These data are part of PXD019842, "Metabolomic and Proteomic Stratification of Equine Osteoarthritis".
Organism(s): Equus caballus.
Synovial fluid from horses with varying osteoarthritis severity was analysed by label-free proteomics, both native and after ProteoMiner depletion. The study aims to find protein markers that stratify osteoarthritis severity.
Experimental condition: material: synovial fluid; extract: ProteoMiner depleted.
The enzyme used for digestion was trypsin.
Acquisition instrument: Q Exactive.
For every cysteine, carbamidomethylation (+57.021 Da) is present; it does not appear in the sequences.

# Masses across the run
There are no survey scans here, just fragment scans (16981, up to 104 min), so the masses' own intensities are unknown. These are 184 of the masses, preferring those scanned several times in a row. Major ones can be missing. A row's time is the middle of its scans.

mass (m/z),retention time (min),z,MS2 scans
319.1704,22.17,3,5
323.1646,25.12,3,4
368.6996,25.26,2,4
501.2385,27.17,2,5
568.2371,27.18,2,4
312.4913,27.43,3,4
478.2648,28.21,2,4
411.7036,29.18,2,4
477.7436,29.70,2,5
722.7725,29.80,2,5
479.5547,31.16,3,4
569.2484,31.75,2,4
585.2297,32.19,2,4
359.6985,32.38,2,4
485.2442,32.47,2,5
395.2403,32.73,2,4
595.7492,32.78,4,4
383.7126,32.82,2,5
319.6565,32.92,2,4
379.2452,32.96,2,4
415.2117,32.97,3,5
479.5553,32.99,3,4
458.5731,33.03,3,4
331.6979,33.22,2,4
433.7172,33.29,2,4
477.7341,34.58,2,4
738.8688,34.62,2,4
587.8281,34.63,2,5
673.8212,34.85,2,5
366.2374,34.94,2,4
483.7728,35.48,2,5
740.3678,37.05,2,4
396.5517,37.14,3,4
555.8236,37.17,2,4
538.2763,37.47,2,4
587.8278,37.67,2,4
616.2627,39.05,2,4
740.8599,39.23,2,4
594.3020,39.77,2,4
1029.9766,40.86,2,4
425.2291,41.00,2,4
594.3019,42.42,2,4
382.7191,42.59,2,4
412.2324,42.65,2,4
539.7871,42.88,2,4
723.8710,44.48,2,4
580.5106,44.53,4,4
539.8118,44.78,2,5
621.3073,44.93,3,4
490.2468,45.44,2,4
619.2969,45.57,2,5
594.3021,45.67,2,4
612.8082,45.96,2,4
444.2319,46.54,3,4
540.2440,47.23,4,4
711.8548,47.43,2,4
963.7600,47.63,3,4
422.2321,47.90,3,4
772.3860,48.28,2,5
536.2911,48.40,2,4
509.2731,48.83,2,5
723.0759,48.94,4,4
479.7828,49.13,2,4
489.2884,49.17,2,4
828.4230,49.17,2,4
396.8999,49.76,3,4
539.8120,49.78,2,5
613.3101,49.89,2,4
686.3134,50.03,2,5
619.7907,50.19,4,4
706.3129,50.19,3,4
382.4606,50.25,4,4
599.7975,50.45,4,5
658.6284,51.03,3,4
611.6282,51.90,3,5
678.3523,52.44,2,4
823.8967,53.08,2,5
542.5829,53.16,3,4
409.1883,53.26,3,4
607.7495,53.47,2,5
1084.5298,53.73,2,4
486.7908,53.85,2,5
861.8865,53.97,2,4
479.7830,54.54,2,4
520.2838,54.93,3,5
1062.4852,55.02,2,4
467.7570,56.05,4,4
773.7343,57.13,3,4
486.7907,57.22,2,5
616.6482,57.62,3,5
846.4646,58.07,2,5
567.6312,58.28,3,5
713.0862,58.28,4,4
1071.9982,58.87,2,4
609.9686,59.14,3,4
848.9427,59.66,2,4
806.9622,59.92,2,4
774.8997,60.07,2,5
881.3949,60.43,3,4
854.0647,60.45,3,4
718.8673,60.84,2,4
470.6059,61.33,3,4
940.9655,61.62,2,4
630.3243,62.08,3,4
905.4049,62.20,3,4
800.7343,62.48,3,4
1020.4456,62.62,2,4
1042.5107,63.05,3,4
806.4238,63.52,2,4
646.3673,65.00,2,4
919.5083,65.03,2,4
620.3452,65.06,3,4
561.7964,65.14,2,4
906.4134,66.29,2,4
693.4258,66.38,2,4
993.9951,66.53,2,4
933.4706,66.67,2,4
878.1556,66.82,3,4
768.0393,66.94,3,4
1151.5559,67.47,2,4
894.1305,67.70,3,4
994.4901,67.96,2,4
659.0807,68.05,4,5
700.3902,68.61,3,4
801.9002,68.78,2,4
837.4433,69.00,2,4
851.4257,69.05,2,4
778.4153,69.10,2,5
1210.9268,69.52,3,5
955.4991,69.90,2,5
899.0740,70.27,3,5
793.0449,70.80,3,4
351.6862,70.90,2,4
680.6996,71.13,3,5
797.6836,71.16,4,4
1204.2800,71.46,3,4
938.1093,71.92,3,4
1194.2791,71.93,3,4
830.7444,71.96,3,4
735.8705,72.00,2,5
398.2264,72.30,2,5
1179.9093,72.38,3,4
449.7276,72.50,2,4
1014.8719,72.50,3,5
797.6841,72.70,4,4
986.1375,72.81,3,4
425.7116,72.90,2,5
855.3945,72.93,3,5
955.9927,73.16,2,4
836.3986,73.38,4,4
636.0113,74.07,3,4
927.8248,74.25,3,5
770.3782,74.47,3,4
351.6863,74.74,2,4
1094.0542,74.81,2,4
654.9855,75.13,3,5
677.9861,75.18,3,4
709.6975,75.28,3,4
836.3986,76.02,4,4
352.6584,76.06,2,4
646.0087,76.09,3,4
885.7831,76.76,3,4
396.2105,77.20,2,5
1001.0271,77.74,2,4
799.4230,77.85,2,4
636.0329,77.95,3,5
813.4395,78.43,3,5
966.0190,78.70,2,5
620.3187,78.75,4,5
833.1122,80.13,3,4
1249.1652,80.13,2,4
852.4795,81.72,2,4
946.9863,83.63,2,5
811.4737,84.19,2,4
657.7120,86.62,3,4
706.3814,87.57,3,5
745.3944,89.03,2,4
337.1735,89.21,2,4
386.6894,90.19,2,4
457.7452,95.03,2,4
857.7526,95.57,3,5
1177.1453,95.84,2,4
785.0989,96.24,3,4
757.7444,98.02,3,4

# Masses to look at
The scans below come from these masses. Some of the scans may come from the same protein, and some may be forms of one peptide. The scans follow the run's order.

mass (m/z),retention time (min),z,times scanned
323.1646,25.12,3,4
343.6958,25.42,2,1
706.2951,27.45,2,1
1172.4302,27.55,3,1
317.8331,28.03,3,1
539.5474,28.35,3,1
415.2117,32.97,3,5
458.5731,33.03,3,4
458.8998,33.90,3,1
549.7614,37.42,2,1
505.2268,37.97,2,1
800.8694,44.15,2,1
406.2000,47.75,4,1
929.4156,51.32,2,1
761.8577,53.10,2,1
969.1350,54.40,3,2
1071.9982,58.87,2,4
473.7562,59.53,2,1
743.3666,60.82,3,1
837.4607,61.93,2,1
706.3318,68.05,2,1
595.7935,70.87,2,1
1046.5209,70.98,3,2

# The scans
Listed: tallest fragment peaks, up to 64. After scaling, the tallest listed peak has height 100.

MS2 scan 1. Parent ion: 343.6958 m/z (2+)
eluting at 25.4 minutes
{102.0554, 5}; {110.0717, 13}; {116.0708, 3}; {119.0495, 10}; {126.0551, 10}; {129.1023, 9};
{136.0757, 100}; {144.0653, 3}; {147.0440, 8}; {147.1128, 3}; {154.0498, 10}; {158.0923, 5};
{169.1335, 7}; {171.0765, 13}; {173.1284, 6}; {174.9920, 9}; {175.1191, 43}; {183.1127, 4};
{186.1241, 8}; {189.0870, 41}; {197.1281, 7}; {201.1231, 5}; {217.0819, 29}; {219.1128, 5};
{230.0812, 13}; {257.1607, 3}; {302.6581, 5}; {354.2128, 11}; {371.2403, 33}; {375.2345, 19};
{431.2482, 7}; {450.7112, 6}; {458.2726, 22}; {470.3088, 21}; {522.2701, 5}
Identified fragments: 147.11 y1; 186.12 b2; 257.16 b3; 354.21 b4; 129.10 y1-18; 522.27 b6-18; 102.06 immonium E
Proposed sequence: KGAPGEK 0.25
From: Collagen type V alpha 1 chain (COL5A1, A0A5F5PRZ7), if the peptide is right

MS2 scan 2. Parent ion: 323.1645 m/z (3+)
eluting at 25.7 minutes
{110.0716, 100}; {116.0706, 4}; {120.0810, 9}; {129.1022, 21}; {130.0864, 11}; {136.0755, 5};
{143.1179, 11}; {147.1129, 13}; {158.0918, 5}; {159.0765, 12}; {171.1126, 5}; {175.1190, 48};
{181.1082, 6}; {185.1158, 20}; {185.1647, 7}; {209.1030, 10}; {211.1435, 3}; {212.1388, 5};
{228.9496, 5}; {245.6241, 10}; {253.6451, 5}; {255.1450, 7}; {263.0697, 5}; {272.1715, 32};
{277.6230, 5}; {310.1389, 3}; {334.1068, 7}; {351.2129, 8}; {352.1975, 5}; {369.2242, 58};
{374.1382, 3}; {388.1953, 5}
Identified fragments: 175.12 y1; 272.17 y2; 369.22 y3; 185.12 y3(2+); 253.65 y4(2+); 158.09 y1-17; 255.15 y2-17; 351.21 y3-18; 352.20 y3-17; 212.14 b2-64; 374.14 b3-17; 181.11 internal AH-28; 209.10 internal AH; 263.07 internal M(+15.99)D; 334.11 internal M(+15.99)DA; 110.07 immonium H
Proposed sequence: KM(+15.99)DAHPPR 0.99
From: Gelsolin (GSN, Q28372)

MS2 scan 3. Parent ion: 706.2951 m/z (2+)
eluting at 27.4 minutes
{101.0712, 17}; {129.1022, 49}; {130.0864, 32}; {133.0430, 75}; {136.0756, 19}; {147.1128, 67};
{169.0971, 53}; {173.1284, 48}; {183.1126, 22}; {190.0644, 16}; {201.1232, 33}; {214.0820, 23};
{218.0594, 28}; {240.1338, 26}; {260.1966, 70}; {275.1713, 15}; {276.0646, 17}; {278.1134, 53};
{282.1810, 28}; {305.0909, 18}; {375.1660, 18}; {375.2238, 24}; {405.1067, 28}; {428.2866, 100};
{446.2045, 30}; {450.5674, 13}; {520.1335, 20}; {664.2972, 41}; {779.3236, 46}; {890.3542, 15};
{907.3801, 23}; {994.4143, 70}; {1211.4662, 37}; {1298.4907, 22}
Identified fragments: 147.11 y1; 260.20 y2; 375.22 y3; 664.30 y5; 779.32 y6; 907.38 y7; 994.41 y8; 1211.47 y10; 1298.49 y11; 201.12 b2; 129.10 y1-18; 130.09 y1-17; 890.35 y7-17; 183.11 b2-18; 240.13 b3-18; 173.13 a2; 190.06 internal GC-28; 218.06 internal GC; 276.06 internal DC; 305.09 internal SGC; 405.11 internal DCE; 520.13 internal DCED; 101.07 immonium Q; 133.04 immonium C(cam)
Proposed sequence: LSGCSQDCEDLK 0.99
From: Prolow-density lipoprotein receptor-related protein 1 (LRP1, F6PMY4)

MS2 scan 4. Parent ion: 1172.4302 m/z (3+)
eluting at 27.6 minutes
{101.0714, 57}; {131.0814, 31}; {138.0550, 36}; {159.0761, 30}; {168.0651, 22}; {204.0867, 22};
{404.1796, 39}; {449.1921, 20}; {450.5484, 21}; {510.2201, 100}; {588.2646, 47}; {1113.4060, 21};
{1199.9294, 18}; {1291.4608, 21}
Identified fragments: 449.19 y3; 404.18 y6(2+); 510.22 y8(2+); 588.26 y10(2+); 159.08 b2; 1291.46 b13; 131.08 a2; 101.07 immonium Q
Proposed sequence: SAQQDSDSDGQGDACDEDDDNDGVPDSRDNCR 0.60
From: Cartilage oligomeric matrix protein (COMP, F6U3D3), if the peptide is right

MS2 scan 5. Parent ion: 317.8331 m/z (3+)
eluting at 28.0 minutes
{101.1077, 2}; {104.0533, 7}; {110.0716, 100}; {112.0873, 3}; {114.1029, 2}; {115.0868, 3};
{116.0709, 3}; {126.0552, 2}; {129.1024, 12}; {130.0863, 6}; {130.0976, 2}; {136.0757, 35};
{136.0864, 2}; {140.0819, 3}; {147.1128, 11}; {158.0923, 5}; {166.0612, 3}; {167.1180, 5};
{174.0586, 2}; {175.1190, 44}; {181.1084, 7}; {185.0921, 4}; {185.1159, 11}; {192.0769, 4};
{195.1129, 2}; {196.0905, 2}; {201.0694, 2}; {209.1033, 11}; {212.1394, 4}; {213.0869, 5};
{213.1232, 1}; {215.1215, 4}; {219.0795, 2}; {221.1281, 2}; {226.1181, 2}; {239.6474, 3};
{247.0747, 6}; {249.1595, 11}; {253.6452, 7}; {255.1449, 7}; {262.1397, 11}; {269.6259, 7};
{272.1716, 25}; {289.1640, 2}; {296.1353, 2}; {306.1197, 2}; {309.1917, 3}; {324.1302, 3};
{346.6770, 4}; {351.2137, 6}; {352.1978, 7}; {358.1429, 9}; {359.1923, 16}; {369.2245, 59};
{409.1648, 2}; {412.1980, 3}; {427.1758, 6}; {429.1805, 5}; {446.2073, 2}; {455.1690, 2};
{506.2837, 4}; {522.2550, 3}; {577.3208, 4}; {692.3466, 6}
Compared with scan 2, the neutral mass is about 15.99 Da lighter. The peaks in common include scan 2's y1, y2, y3, y3(2+) and y4(2+).
Identified fragments: 175.12 y1; 272.17 y2; 369.22 y3; 185.12 y3(2+); 506.28 y4; 253.65 y4(2+); 577.32 y5; 289.16 y5(2+); 692.35 y6; 346.68 y6(2+); 412.20 y7(2+); 446.21 b4; 158.09 y1-17; 255.14 y2-17; 351.21 y3-18; 352.20 y3-17; 358.14 b3-17; 429.18 b4-17; 101.11 a1; 167.12 internal PP-28; 181.11 internal AH-28; 195.11 internal PP; 209.10 internal AH; 219.08 internal MD-28; 247.07 internal MD; 324.13 internal DAH; 455.17 internal MDAH; 104.05 immonium M; 110.07 immonium H; 112.09 immonium R-17
Proposed sequence: KMDAHPPR 0.99
From: Gelsolin (GSN, Q28372)

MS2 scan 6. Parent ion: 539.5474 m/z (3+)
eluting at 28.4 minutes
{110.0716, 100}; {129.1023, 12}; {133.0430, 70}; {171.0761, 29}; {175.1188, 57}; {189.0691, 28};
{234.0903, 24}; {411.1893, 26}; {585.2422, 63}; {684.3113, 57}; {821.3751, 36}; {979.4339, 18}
Identified fragments: 175.12 y1; 585.24 y4; 684.31 y5; 821.38 y6; 411.19 y6(2+); 979.43 y8; 133.04 a1; 234.09 a2; 110.07 immonium H
Proposed sequence: CTCSESAHVSCYR 0.90
From: Chordin like 2 (CHRDL2, A0A3Q2I865)

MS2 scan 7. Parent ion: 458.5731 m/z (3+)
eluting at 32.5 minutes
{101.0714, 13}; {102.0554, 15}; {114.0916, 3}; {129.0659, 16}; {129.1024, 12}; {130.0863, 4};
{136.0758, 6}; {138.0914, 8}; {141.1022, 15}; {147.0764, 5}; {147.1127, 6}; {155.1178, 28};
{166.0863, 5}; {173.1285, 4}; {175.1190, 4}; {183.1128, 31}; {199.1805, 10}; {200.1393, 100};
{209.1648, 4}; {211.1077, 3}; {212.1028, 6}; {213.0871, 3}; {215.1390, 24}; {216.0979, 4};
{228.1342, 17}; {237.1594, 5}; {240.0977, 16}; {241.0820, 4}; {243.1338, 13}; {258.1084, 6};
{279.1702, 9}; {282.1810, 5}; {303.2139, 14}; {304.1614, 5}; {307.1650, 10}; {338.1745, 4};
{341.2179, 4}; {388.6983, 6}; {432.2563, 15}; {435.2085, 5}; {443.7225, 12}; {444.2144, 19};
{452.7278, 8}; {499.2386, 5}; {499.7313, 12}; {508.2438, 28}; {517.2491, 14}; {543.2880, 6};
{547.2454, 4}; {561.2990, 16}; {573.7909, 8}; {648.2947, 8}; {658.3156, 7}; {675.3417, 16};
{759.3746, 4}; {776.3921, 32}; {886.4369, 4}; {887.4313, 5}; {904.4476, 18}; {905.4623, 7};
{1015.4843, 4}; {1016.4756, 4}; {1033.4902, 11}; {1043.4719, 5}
Identified fragments: 147.11 y1; 303.21 y2; 432.26 y3; 561.30 y4; 675.34 y5; 338.17 y5(2+); 776.39 y6; 388.70 y6(2+); 904.45 y7; 452.73 y7(2+); 1033.49 y8; 517.25 y8(2+); 573.79 y9(2+); 228.13 b2; 341.22 b3; 129.10 y1-18; 130.09 y1-17; 543.29 y4-18; 658.32 y5-17; 886.44 y7-18; 443.72 y7-18(2+); 444.21 y7-17(2+); 1015.48 y8-18; 508.24 y8-18(2+); 211.11 b2-17; 200.14 a2; 215.14 internal IE-28; 216.10 internal TN; 240.10 internal EQ-18; 243.13 internal IE; 258.11 internal EQ; 101.07 immonium Q; 102.06 immonium E
Proposed sequence: NLIEQTNEERK 0.99
From: Clusterin (CLU, Q29482)

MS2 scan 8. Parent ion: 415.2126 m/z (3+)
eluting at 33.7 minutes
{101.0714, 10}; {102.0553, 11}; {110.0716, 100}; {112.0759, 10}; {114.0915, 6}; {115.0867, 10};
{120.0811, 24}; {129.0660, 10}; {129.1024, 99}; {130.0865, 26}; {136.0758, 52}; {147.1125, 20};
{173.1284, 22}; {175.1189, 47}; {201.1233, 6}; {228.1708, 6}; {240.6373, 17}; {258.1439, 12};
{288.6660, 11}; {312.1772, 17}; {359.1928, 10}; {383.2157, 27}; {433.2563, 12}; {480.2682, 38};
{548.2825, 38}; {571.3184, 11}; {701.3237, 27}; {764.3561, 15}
Identified fragments: 175.12 y1; 312.18 y2; 383.22 y3; 480.27 y4; 240.64 y4(2+); 433.26 b3; 548.28 b4; 764.36 b6; 110.07 immonium H; 136.08 immonium Y
Proposed sequence: RYIDTDPAHR 0.99
From: Gelsolin (GSN, Q28372)

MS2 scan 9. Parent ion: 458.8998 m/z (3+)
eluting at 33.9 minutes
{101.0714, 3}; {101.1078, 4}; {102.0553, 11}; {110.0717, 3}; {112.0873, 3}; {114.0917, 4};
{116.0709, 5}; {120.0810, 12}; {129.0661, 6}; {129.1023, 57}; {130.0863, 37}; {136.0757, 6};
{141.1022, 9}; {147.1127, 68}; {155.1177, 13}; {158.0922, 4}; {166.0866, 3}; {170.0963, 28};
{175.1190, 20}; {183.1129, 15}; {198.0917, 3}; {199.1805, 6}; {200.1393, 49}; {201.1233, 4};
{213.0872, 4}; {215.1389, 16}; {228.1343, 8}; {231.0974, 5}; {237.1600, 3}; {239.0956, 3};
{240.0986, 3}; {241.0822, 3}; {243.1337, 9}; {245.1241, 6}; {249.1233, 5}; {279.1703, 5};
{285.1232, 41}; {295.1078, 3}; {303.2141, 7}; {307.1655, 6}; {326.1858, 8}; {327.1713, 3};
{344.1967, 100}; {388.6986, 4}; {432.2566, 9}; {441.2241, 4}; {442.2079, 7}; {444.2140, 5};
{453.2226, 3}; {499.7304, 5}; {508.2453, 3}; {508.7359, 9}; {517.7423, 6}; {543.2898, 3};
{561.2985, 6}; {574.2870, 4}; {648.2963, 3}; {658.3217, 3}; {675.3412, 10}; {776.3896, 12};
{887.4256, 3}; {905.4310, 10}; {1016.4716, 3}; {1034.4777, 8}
Compared with scan 7, this peptide measures about 0.98 Da heavier. Recurring here: scan 7's b2, y1, y2, y3, y4, y5, y6 and y6(2+). Moved by the same mass, divided by the ion's charge: that scan's y7 to 905.43, y7(2+) to 453.22, y8 to 1034.48, y8(2+) to 517.74, y9(2+) to 574.29.
Identified fragments: 147.11 y1; 303.21 y2; 432.26 y3; 561.30 y4; 675.34 y5; 776.39 y6; 388.70 y6(2+); 905.43 y7; 453.22 y7(2+); 1034.48 y8; 517.74 y8(2+); 574.29 y9(2+); 228.13 b2; 129.10 y1-18; 130.09 y1-17; 543.29 y4-18; 658.32 y5-17; 887.43 y7-18; 444.21 y7-18(2+); 1016.47 y8-18; 508.74 y8-18(2+); 200.14 a2; 101.11 immonium K; 102.06 immonium E; 112.09 immonium R-17
Proposed sequence: NLIEQ(+0.98)TNEERK 0.99
From: Clusterin (CLU, Q29482)

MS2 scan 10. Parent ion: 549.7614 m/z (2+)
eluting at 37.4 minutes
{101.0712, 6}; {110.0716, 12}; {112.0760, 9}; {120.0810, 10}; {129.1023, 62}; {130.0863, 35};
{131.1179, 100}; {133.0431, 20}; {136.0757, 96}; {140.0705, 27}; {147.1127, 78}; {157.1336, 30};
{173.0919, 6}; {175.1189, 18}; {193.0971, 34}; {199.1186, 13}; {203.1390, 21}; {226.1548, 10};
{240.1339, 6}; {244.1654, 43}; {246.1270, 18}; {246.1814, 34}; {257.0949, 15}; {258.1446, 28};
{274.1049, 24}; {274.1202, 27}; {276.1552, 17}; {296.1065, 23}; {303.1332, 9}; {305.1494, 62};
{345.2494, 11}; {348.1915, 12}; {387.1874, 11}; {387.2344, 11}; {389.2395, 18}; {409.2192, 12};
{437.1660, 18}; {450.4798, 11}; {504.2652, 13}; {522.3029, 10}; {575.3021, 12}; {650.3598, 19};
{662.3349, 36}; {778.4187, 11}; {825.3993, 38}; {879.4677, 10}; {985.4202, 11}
Identified fragments: 147.11 y1; 276.16 y2; 389.24 y3; 504.27 y4; 575.30 y5; 662.33 y6; 825.40 y7; 985.42 y8; 274.12 b2; 129.10 y1-18; 130.09 y1-17; 258.14 y2-18; 246.13 a2; 274.10 internal SAD; 387.19 internal SADL; 437.17 internal YSAD; 133.04 immonium C(cam); 136.08 immonium Y
Proposed sequence: LCYSADLEK 0.99
From: Glutathione S-transferase (A0A9L0SR64)

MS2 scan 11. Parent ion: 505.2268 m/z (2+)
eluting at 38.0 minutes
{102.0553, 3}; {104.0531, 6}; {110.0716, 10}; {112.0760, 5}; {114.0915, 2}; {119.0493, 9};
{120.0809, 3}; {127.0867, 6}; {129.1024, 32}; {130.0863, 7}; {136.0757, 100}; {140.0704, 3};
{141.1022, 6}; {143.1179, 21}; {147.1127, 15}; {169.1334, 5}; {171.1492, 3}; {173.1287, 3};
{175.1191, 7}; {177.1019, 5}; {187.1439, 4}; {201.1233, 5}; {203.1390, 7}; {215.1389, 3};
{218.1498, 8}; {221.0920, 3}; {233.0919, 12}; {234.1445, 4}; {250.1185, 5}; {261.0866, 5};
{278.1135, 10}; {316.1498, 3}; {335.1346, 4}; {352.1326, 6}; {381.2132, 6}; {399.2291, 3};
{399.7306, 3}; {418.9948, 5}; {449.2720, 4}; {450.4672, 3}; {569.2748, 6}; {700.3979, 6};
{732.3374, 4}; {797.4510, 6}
Identified fragments: 147.11 y1; 218.15 y2; 381.21 y3; 569.27 y5; 732.34 y6; 278.11 b2; 129.10 y1-18; 130.09 y1-17; 201.12 y2-17; 261.09 b2-17; 250.12 a2; 221.09 internal YG; 335.13 internal NYG; 352.13 internal YGM; 104.05 immonium M; 136.08 immonium Y
Proposed sequence: YNYGMYAK 0.99
From: Complement C8 alpha chain (C8A, A0A5F5PQS3)

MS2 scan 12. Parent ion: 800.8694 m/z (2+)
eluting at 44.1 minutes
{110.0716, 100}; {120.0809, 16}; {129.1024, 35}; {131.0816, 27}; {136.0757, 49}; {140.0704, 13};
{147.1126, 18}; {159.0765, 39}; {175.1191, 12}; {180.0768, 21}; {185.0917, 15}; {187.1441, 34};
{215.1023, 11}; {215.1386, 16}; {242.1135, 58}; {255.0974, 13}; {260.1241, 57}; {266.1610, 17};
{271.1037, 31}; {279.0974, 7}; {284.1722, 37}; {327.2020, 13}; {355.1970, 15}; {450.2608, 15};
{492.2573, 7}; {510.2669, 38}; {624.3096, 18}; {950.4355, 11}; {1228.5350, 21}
Identified fragments: none made
Proposed sequence: no peptide assigned

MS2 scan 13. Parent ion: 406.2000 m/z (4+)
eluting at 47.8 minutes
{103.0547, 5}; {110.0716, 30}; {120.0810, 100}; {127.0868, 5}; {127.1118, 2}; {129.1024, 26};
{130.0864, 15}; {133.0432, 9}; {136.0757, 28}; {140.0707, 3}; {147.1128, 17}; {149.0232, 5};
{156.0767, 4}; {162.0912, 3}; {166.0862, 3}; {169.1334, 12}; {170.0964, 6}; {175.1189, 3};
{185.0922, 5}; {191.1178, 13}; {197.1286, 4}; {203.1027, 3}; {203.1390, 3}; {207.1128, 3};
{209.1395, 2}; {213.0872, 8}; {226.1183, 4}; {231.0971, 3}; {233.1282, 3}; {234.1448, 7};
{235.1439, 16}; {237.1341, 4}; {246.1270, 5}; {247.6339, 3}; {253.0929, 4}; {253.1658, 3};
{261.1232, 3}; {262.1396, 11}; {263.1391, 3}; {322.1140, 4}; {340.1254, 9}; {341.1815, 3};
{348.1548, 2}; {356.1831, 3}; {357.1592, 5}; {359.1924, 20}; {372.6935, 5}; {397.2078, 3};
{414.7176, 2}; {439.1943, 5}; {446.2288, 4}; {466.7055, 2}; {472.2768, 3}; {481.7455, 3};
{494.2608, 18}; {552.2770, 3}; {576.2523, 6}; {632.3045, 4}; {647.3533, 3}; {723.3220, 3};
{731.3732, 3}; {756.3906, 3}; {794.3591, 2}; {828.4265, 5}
Identified fragments: 147.11 y1; 262.14 y2; 359.19 y3; 472.28 y4; 632.30 y5; 731.37 y6; 828.43 y7; 414.72 y7(2+); 794.36 b7; 129.10 y1-18; 130.09 y1-17; 341.18 y3-18; 191.12 a2; 169.13 internal PV-28; 185.09 internal PD-28; 197.13 internal PV; 209.14 internal HV-28; 213.09 internal PD; 237.13 internal HV; 253.09 internal DH; 322.11 internal SDH-18; 340.13 internal SDH; 357.16 internal PVC; 439.19 internal SDHV; 110.07 immonium H; 120.08 immonium F; 133.04 immonium C(cam)
Proposed sequence: AFSDHVHPVCLPDK 0.99
From: Prothrombin (F2, F7BFJ1)

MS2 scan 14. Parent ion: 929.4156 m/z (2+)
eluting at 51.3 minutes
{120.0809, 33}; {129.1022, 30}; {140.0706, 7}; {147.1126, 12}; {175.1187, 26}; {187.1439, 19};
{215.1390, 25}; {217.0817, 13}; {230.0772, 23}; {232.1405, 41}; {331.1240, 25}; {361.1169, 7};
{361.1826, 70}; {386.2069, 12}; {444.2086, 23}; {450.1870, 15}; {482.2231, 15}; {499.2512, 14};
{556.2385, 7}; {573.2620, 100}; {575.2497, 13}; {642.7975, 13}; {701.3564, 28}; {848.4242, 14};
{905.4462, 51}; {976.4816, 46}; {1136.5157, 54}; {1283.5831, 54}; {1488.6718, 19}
Identified fragments: 175.12 y1; 232.14 y2; 361.18 y3; 573.26 y5; 701.36 y6; 848.42 y7; 905.45 y8; 976.48 y9; 1136.52 y10; 1283.58 y11; 215.14 b2; 444.21 b4; 575.25 b5; 556.24 y5-17; 187.14 a2; 217.08 internal TD; 230.08 internal DN; 331.12 internal TDN; 361.12 internal DNM; 120.08 immonium F
Proposed sequence: ITDNMFCAGFKPDEGR 0.99
From: Prothrombin (F2, F7BFJ1)

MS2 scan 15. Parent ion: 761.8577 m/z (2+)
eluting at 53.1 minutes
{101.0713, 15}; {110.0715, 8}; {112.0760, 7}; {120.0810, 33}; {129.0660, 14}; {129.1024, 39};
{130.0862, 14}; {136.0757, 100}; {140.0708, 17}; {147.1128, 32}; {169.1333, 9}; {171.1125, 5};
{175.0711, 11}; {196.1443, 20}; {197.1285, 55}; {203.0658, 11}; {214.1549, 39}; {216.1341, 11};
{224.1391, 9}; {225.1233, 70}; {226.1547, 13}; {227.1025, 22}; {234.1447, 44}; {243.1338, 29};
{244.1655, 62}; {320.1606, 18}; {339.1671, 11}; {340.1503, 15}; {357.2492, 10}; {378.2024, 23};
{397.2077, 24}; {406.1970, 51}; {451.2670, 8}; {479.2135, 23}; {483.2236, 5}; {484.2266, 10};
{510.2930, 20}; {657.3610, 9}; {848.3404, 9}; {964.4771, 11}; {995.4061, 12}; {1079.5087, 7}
Identified fragments: 147.11 y1; 234.14 y2; 397.21 y3; 510.29 y4; 657.36 y5; 964.48 y8; 1079.51 y9; 129.10 y1-18; 130.09 y1-17; 216.13 y2-18; 224.14 b2-18; 225.12 b2-17; 339.17 b3-18; 340.15 b3-17; 848.34 b8-18; 995.41 b9-18; 101.07 a1; 214.15 a2; 175.07 internal DS-28; 203.07 internal DS; 120.08 immonium F; 136.08 immonium Y
Proposed sequence: QLDSDGSYFLYSK 0.99
From: Immunoglobulin heavy constant mu (IGHM, A0A5F5PLA4)

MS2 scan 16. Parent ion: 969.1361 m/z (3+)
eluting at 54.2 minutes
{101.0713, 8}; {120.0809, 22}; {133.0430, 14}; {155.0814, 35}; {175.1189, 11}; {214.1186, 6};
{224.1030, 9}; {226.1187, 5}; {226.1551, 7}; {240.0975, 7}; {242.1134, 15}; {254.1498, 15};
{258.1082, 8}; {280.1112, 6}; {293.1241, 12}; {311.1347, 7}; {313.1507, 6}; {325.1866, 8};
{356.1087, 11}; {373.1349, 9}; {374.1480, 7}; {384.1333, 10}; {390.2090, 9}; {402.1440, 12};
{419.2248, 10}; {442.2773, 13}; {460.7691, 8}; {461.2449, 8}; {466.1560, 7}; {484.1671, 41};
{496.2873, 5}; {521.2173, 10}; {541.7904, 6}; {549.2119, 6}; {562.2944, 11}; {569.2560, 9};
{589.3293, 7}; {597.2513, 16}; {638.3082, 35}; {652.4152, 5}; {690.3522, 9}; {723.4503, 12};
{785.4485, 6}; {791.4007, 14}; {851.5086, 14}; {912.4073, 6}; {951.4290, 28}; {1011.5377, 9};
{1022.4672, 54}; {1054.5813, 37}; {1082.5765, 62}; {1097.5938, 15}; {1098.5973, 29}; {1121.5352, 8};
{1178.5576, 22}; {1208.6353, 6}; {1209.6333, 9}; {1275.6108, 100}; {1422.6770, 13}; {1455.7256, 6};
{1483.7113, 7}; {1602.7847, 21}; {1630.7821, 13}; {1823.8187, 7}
Identified fragments: 175.12 y1; 390.21 y4; 461.24 y5; 562.29 y6; 690.35 y7; 791.40 y8; 951.43 y9; 1022.47 y10; 1121.54 y11; 1178.56 y12; 1275.61 y13; 638.31 y13(2+); 1422.68 y14; 1823.82 y18; 912.41 y18(2+); 442.28 b4; 652.42 b6; 723.45 b7; 851.51 b8; 1011.54 b9; 1082.58 b10; 541.79 b10(2+); 1483.71 b14; 1630.78 b15; 1054.58 a10; 1455.73 a14; 1602.78 a15; 155.08 internal PG; 224.10 internal PGS-18; 226.12 internal APG; 242.11 internal PGS; 254.15 internal PGV; 313.15 internal APGS; 325.19 internal PGVA; 402.14 internal PGSC; 549.21 internal PGSCF; 101.07 immonium Q; 120.08 immonium F; 133.04 immonium C(cam)
Proposed sequence: VSVRPLAQCAPGSCFPGVACTQTASGAR 0.99
From: Cartilage oligomeric matrix protein (COMP, F6U3D3)

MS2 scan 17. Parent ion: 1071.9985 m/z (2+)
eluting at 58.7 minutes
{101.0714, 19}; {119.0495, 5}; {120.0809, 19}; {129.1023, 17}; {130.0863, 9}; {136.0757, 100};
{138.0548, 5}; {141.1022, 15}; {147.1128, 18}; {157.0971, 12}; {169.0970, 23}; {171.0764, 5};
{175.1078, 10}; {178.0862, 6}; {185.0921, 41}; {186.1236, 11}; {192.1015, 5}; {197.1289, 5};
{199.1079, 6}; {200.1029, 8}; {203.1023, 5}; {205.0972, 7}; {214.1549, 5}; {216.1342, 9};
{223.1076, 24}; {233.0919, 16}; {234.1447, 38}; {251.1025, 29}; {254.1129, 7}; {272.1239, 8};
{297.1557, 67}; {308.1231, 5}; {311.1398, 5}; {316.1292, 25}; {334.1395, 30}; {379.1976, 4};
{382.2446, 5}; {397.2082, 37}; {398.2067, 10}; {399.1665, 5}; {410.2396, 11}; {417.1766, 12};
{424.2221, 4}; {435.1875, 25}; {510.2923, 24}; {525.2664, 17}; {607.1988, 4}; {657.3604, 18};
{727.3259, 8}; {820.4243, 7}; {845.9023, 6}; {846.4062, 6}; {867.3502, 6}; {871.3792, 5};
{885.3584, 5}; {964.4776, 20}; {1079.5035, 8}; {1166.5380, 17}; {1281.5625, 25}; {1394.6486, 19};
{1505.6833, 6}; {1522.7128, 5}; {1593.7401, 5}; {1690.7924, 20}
Compared with scan 15, the neutral mass is about 620.28 Da heavier. The peaks in common include scan 15's y1, y2, y3, y4, y5, y8 and y9.
Identified fragments: 147.11 y1; 234.14 y2; 397.21 y3; 510.29 y4; 657.36 y5; 820.42 y6; 964.48 y8; 1079.50 y9; 1166.54 y10; 1281.56 y11; 1394.65 y12; 1522.71 y13; 1593.74 y14; 1690.79 y15; 845.90 y15(2+); 251.10 b2; 129.10 y1-18; 130.09 y1-17; 216.13 y2-18; 379.20 y3-18; 1505.68 y13-17; 233.09 b2-18; 334.14 b3-18; 435.19 b4-18; 223.11 a2; 141.10 internal PA-28; 169.10 internal PA; 175.11 internal TT-28; 185.09 internal TT-18; 199.11 internal TP; 200.10 internal AQ; 203.10 internal TT; 297.16 internal PAQ; 308.12 internal GSY; 311.14 internal YF; 398.21 internal TPAQ; 410.24 internal PAQL; 424.22 internal YFL; 525.27 internal PAQLD; 101.07 immonium Q; 120.08 immonium F; 136.08 immonium Y; 846.41 y15(2+) 13C
Proposed sequence: YSTTPAQLDSDGSYFLYSK 0.99
From: Immunoglobulin heavy constant mu (IGHM, A0A5F5PLA4)

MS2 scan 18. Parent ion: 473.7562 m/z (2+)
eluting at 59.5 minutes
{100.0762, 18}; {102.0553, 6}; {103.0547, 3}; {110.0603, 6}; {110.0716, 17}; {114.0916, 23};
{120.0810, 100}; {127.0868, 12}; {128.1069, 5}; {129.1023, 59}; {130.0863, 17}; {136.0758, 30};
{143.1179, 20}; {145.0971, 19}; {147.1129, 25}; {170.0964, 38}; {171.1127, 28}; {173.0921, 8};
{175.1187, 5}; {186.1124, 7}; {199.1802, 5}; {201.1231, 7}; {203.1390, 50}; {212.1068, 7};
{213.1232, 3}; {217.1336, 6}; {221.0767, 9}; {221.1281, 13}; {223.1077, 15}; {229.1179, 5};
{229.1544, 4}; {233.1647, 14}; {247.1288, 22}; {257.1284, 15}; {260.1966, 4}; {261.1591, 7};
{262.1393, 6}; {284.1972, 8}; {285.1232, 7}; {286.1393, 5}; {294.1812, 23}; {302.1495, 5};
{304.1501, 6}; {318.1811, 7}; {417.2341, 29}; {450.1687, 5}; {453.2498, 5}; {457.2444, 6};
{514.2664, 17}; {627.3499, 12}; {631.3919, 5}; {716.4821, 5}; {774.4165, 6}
Identified fragments: 147.11 y1; 294.18 y2; 457.24 y3; 514.27 y4; 627.35 y5; 774.42 y6; 173.09 b2; 129.10 y1-18; 130.09 y1-17; 302.15 b3-18; 145.10 a2; 318.18 internal FLG; 120.08 immonium F; 136.08 immonium Y
Proposed sequence: ATFLGYFK 0.99
From: Gelsolin (GSN, Q28372)

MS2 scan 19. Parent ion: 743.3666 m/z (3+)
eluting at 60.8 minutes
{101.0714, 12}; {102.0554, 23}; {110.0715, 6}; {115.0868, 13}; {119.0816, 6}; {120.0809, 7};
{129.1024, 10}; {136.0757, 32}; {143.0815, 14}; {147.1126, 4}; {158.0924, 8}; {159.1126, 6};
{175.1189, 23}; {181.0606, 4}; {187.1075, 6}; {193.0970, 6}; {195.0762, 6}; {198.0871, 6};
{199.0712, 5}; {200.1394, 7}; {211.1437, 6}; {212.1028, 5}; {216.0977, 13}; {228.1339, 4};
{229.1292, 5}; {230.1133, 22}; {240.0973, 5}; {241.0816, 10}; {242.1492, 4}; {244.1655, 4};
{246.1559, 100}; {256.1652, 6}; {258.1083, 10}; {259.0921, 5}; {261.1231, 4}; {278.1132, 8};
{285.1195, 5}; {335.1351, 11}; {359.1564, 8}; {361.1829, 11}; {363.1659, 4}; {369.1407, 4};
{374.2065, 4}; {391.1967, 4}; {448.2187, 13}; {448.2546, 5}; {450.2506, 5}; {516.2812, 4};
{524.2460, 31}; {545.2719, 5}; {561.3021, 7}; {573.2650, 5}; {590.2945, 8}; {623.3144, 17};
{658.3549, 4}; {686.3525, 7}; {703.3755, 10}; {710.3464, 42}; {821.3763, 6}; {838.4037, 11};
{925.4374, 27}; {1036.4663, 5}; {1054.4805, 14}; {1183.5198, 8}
Identified fragments: 175.12 y1; 246.16 y2; 361.18 y3; 524.25 y4; 623.31 y5; 710.35 y6; 838.40 y7; 925.44 y8; 1054.48 y9; 1183.52 y10; 143.08 b2; 256.17 b3; 590.29 b6; 703.38 b7; 158.09 y1-17; 229.13 y2-17; 821.38 y7-17; 1036.47 y9-18; 573.27 b6-17; 686.35 b7-17; 115.09 a2; 159.11 internal SV-28; 187.11 internal SV; 198.09 internal SQ-18; 200.14 internal NI-28; 212.10 internal TQ-18; 216.10 internal SQ; 228.13 internal NI; 230.11 internal TQ; 240.10 internal QE-18; 241.08 internal EE-18; 242.15 internal ALG; 258.11 internal QE; 259.09 internal EE; 278.11 internal YN; 335.14 internal GYN; 359.16 internal TQE; 391.20 internal YNI; 448.22 internal LGYN; 101.07 immonium Q; 102.06 immonium E; 136.08 immonium Y
Proposed sequence: AALGYNILTQEESQSVYDAR 0.99
From: Complement C8 alpha chain (C8A, A0A5F5PQS3)

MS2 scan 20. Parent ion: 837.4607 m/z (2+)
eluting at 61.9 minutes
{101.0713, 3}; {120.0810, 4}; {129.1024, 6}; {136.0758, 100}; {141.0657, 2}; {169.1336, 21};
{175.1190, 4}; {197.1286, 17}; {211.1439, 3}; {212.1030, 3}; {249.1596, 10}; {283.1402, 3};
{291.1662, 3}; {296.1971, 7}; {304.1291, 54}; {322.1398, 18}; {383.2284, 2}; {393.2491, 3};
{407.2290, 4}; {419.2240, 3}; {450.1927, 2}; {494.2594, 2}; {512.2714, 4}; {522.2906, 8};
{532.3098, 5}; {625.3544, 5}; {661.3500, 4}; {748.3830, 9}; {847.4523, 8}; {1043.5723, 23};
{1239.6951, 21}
Identified fragments: 291.17 y3; 419.22 y4; 532.31 y5; 661.35 y6; 748.38 y7; 847.45 y8; 1043.57 y10; 522.29 y10(2+); 1239.70 y12; 322.14 b3; 129.10 y1-18; 141.07 b2-18; 304.13 b3-18; 169.13 internal PV-28; 197.13 internal PV; 211.14 internal IP; 296.20 internal VPV; 383.23 internal PVVS; 393.25 internal PVPV; 512.27 internal PVVSE; 625.35 internal PVVSEL; 101.07 immonium Q; 136.08 immonium Y
Proposed sequence: GTYIPVPVVSELQSGK 0.99
From: Coagulation factor XIII A chain (F13A1, F6UZI2)

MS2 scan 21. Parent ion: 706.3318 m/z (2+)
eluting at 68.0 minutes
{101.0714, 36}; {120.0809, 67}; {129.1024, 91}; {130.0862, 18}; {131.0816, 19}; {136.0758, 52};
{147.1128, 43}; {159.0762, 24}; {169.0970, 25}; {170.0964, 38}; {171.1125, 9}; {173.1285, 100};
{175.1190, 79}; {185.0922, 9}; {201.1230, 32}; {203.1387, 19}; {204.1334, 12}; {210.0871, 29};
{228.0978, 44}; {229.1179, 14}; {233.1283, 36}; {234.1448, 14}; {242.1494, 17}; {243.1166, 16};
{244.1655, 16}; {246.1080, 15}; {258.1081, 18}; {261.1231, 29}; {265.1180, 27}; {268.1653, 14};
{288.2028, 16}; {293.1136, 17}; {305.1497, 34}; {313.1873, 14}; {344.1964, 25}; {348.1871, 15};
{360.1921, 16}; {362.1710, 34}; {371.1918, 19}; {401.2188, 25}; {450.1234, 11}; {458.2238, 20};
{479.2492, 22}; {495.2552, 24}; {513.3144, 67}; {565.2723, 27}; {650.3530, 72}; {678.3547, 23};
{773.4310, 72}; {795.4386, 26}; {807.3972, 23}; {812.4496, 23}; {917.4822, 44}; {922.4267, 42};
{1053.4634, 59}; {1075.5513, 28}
Identified fragments: 175.12 y1; 565.27 y4; 678.35 y5; 807.40 y6; 922.43 y7; 1053.46 y8; 159.08 b2; 246.11 b3; 228.10 b3-18; 131.08 a2; 101.07 immonium Q; 120.08 immonium F
Proposed sequence: ASSIMDELFQDR 0.99
From: Clusterin (CLU, Q29482)

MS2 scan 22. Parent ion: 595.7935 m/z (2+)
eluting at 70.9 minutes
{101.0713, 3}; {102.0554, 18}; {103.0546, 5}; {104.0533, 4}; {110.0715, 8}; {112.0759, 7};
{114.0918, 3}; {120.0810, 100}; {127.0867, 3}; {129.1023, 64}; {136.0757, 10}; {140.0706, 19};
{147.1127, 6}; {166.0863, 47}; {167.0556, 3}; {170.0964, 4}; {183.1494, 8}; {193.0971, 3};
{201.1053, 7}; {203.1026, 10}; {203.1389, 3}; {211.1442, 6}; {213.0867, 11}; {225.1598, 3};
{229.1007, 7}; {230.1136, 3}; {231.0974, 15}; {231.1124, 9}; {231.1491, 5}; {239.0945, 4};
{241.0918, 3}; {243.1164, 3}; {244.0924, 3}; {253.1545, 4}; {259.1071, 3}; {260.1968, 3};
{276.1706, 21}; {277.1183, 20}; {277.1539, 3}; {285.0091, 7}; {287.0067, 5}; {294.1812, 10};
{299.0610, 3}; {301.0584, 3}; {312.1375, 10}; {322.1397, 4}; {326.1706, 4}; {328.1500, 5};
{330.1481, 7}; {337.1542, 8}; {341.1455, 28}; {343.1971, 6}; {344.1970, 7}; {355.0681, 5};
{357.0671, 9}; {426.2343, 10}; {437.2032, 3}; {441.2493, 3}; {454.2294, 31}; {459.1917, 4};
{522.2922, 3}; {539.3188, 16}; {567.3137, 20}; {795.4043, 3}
Identified fragments: 166.09 y1; 211.14 b2; 326.17 b3; 454.23 b4; 567.31 b5; 795.40 b7; 277.12 y2-18; 437.20 b4-17; 183.15 a2; 426.23 a4; 539.32 a5; 312.14 internal PMT-18; 330.15 internal PMT; 341.15 internal PDQ; 459.19 internal PMTE; 101.07 immonium Q; 102.06 immonium E; 104.05 immonium M; 120.08 immonium F
Proposed sequence: LPDQLPMTEF 0.99
From: Clusterin (CLU, Q29482)

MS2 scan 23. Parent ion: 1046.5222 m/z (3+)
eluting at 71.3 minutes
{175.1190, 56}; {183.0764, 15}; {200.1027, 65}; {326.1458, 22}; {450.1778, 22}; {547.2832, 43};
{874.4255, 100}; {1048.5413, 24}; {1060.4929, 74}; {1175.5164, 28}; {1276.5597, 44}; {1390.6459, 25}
Identified fragments: 175.12 y1; 547.28 y5; 874.43 y8; 1060.49 y10; 1175.52 y11; 1276.56 y12; 200.10 b2; 183.08 b2-17; 326.15 b4-18
Proposed sequence: AQGSLPEVSNHASILIMLTDGEPTEGVTDR 0.60
From: Inter-alpha-trypsin inhibitor heavy chain H1 (ITIH1, A0A9L0S1S1), if the peptide is right

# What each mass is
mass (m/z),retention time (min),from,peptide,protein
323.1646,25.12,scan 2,KM(+15.99)DAHPPR,GSN
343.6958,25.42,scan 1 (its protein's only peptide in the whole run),KGAPGEK (only a guess),"COL5A1, if the peptide is right (rests on one peptide)"
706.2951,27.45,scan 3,LSGCSQDCEDLK,LRP1
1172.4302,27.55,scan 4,SAQQDSDSDGQGDACDEDDDNDGVPDSRDNCR (uncertain),"COMP, if the peptide is right"
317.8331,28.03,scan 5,KMDAHPPR,GSN
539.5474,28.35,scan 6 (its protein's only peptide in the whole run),CTCSESAHVSCYR,CHRDL2 (rests on one peptide)
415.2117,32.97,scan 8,RYIDTDPAHR,GSN
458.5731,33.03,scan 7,NLIEQTNEERK,CLU
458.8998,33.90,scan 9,NLIEQ(+0.98)TNEERK,CLU
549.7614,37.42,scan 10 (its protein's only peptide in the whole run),LCYSADLEK,Glutathione S-transferase (A0A9L0SR64) (rests on one peptide)
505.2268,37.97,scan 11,YNYGMYAK,C8A
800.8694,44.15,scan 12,unknown,-
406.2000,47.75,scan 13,AFSDHVHPVCLPDK,Prothrombin (F7BFJ1)
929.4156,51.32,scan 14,ITDNMFCAGFKPDEGR,Prothrombin (F7BFJ1)
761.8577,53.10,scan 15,QLDSDGSYFLYSK,IGHM
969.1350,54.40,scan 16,VSVRPLAQCAPGSCFPGVACTQTASGAR,COMP
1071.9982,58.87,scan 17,YSTTPAQLDSDGSYFLYSK,IGHM
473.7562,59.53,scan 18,ATFLGYFK,GSN
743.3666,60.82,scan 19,AALGYNILTQEESQSVYDAR,C8A
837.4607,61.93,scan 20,GTYIPVPVVSELQSGK,F13A1
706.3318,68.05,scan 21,ASSIMDELFQDR,CLU
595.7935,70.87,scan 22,LPDQLPMTEF,CLU
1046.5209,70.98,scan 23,AQGSLPEVSNHASILIMLTDGEPTEGVTDR (uncertain),"ITIH1, if the peptide is right"

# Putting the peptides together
- Scans 2, 5, 8 and 18: 3 peptides of Gelsolin (GSN, Q28372). These scans cover residues 104-111, 610-617 and 678-687 of its 731 residues.
- Scans 7, 9, 21 and 22: 3 peptides of Clusterin (CLU, Q29482). These scans cover residues 57-67, 182-193 and 265-274 of its 449 residues.
- Scans 11 and 19: 2 peptides of Complement C8 alpha chain (C8A, A0A5F5PQS3). These scans cover residues 155-174 and 328-335 of its 589 residues.
- Scans 13 and 14: 2 peptides of Prothrombin (F2, F7BFJ1). These scans cover residues 473-486 and 544-559 of its 622 residues.
- Scans 15 and 17: 2 peptides of Immunoglobulin heavy constant mu (IGHM, A0A5F5PLA4). These scans cover residues 400-418 of its 525 residues.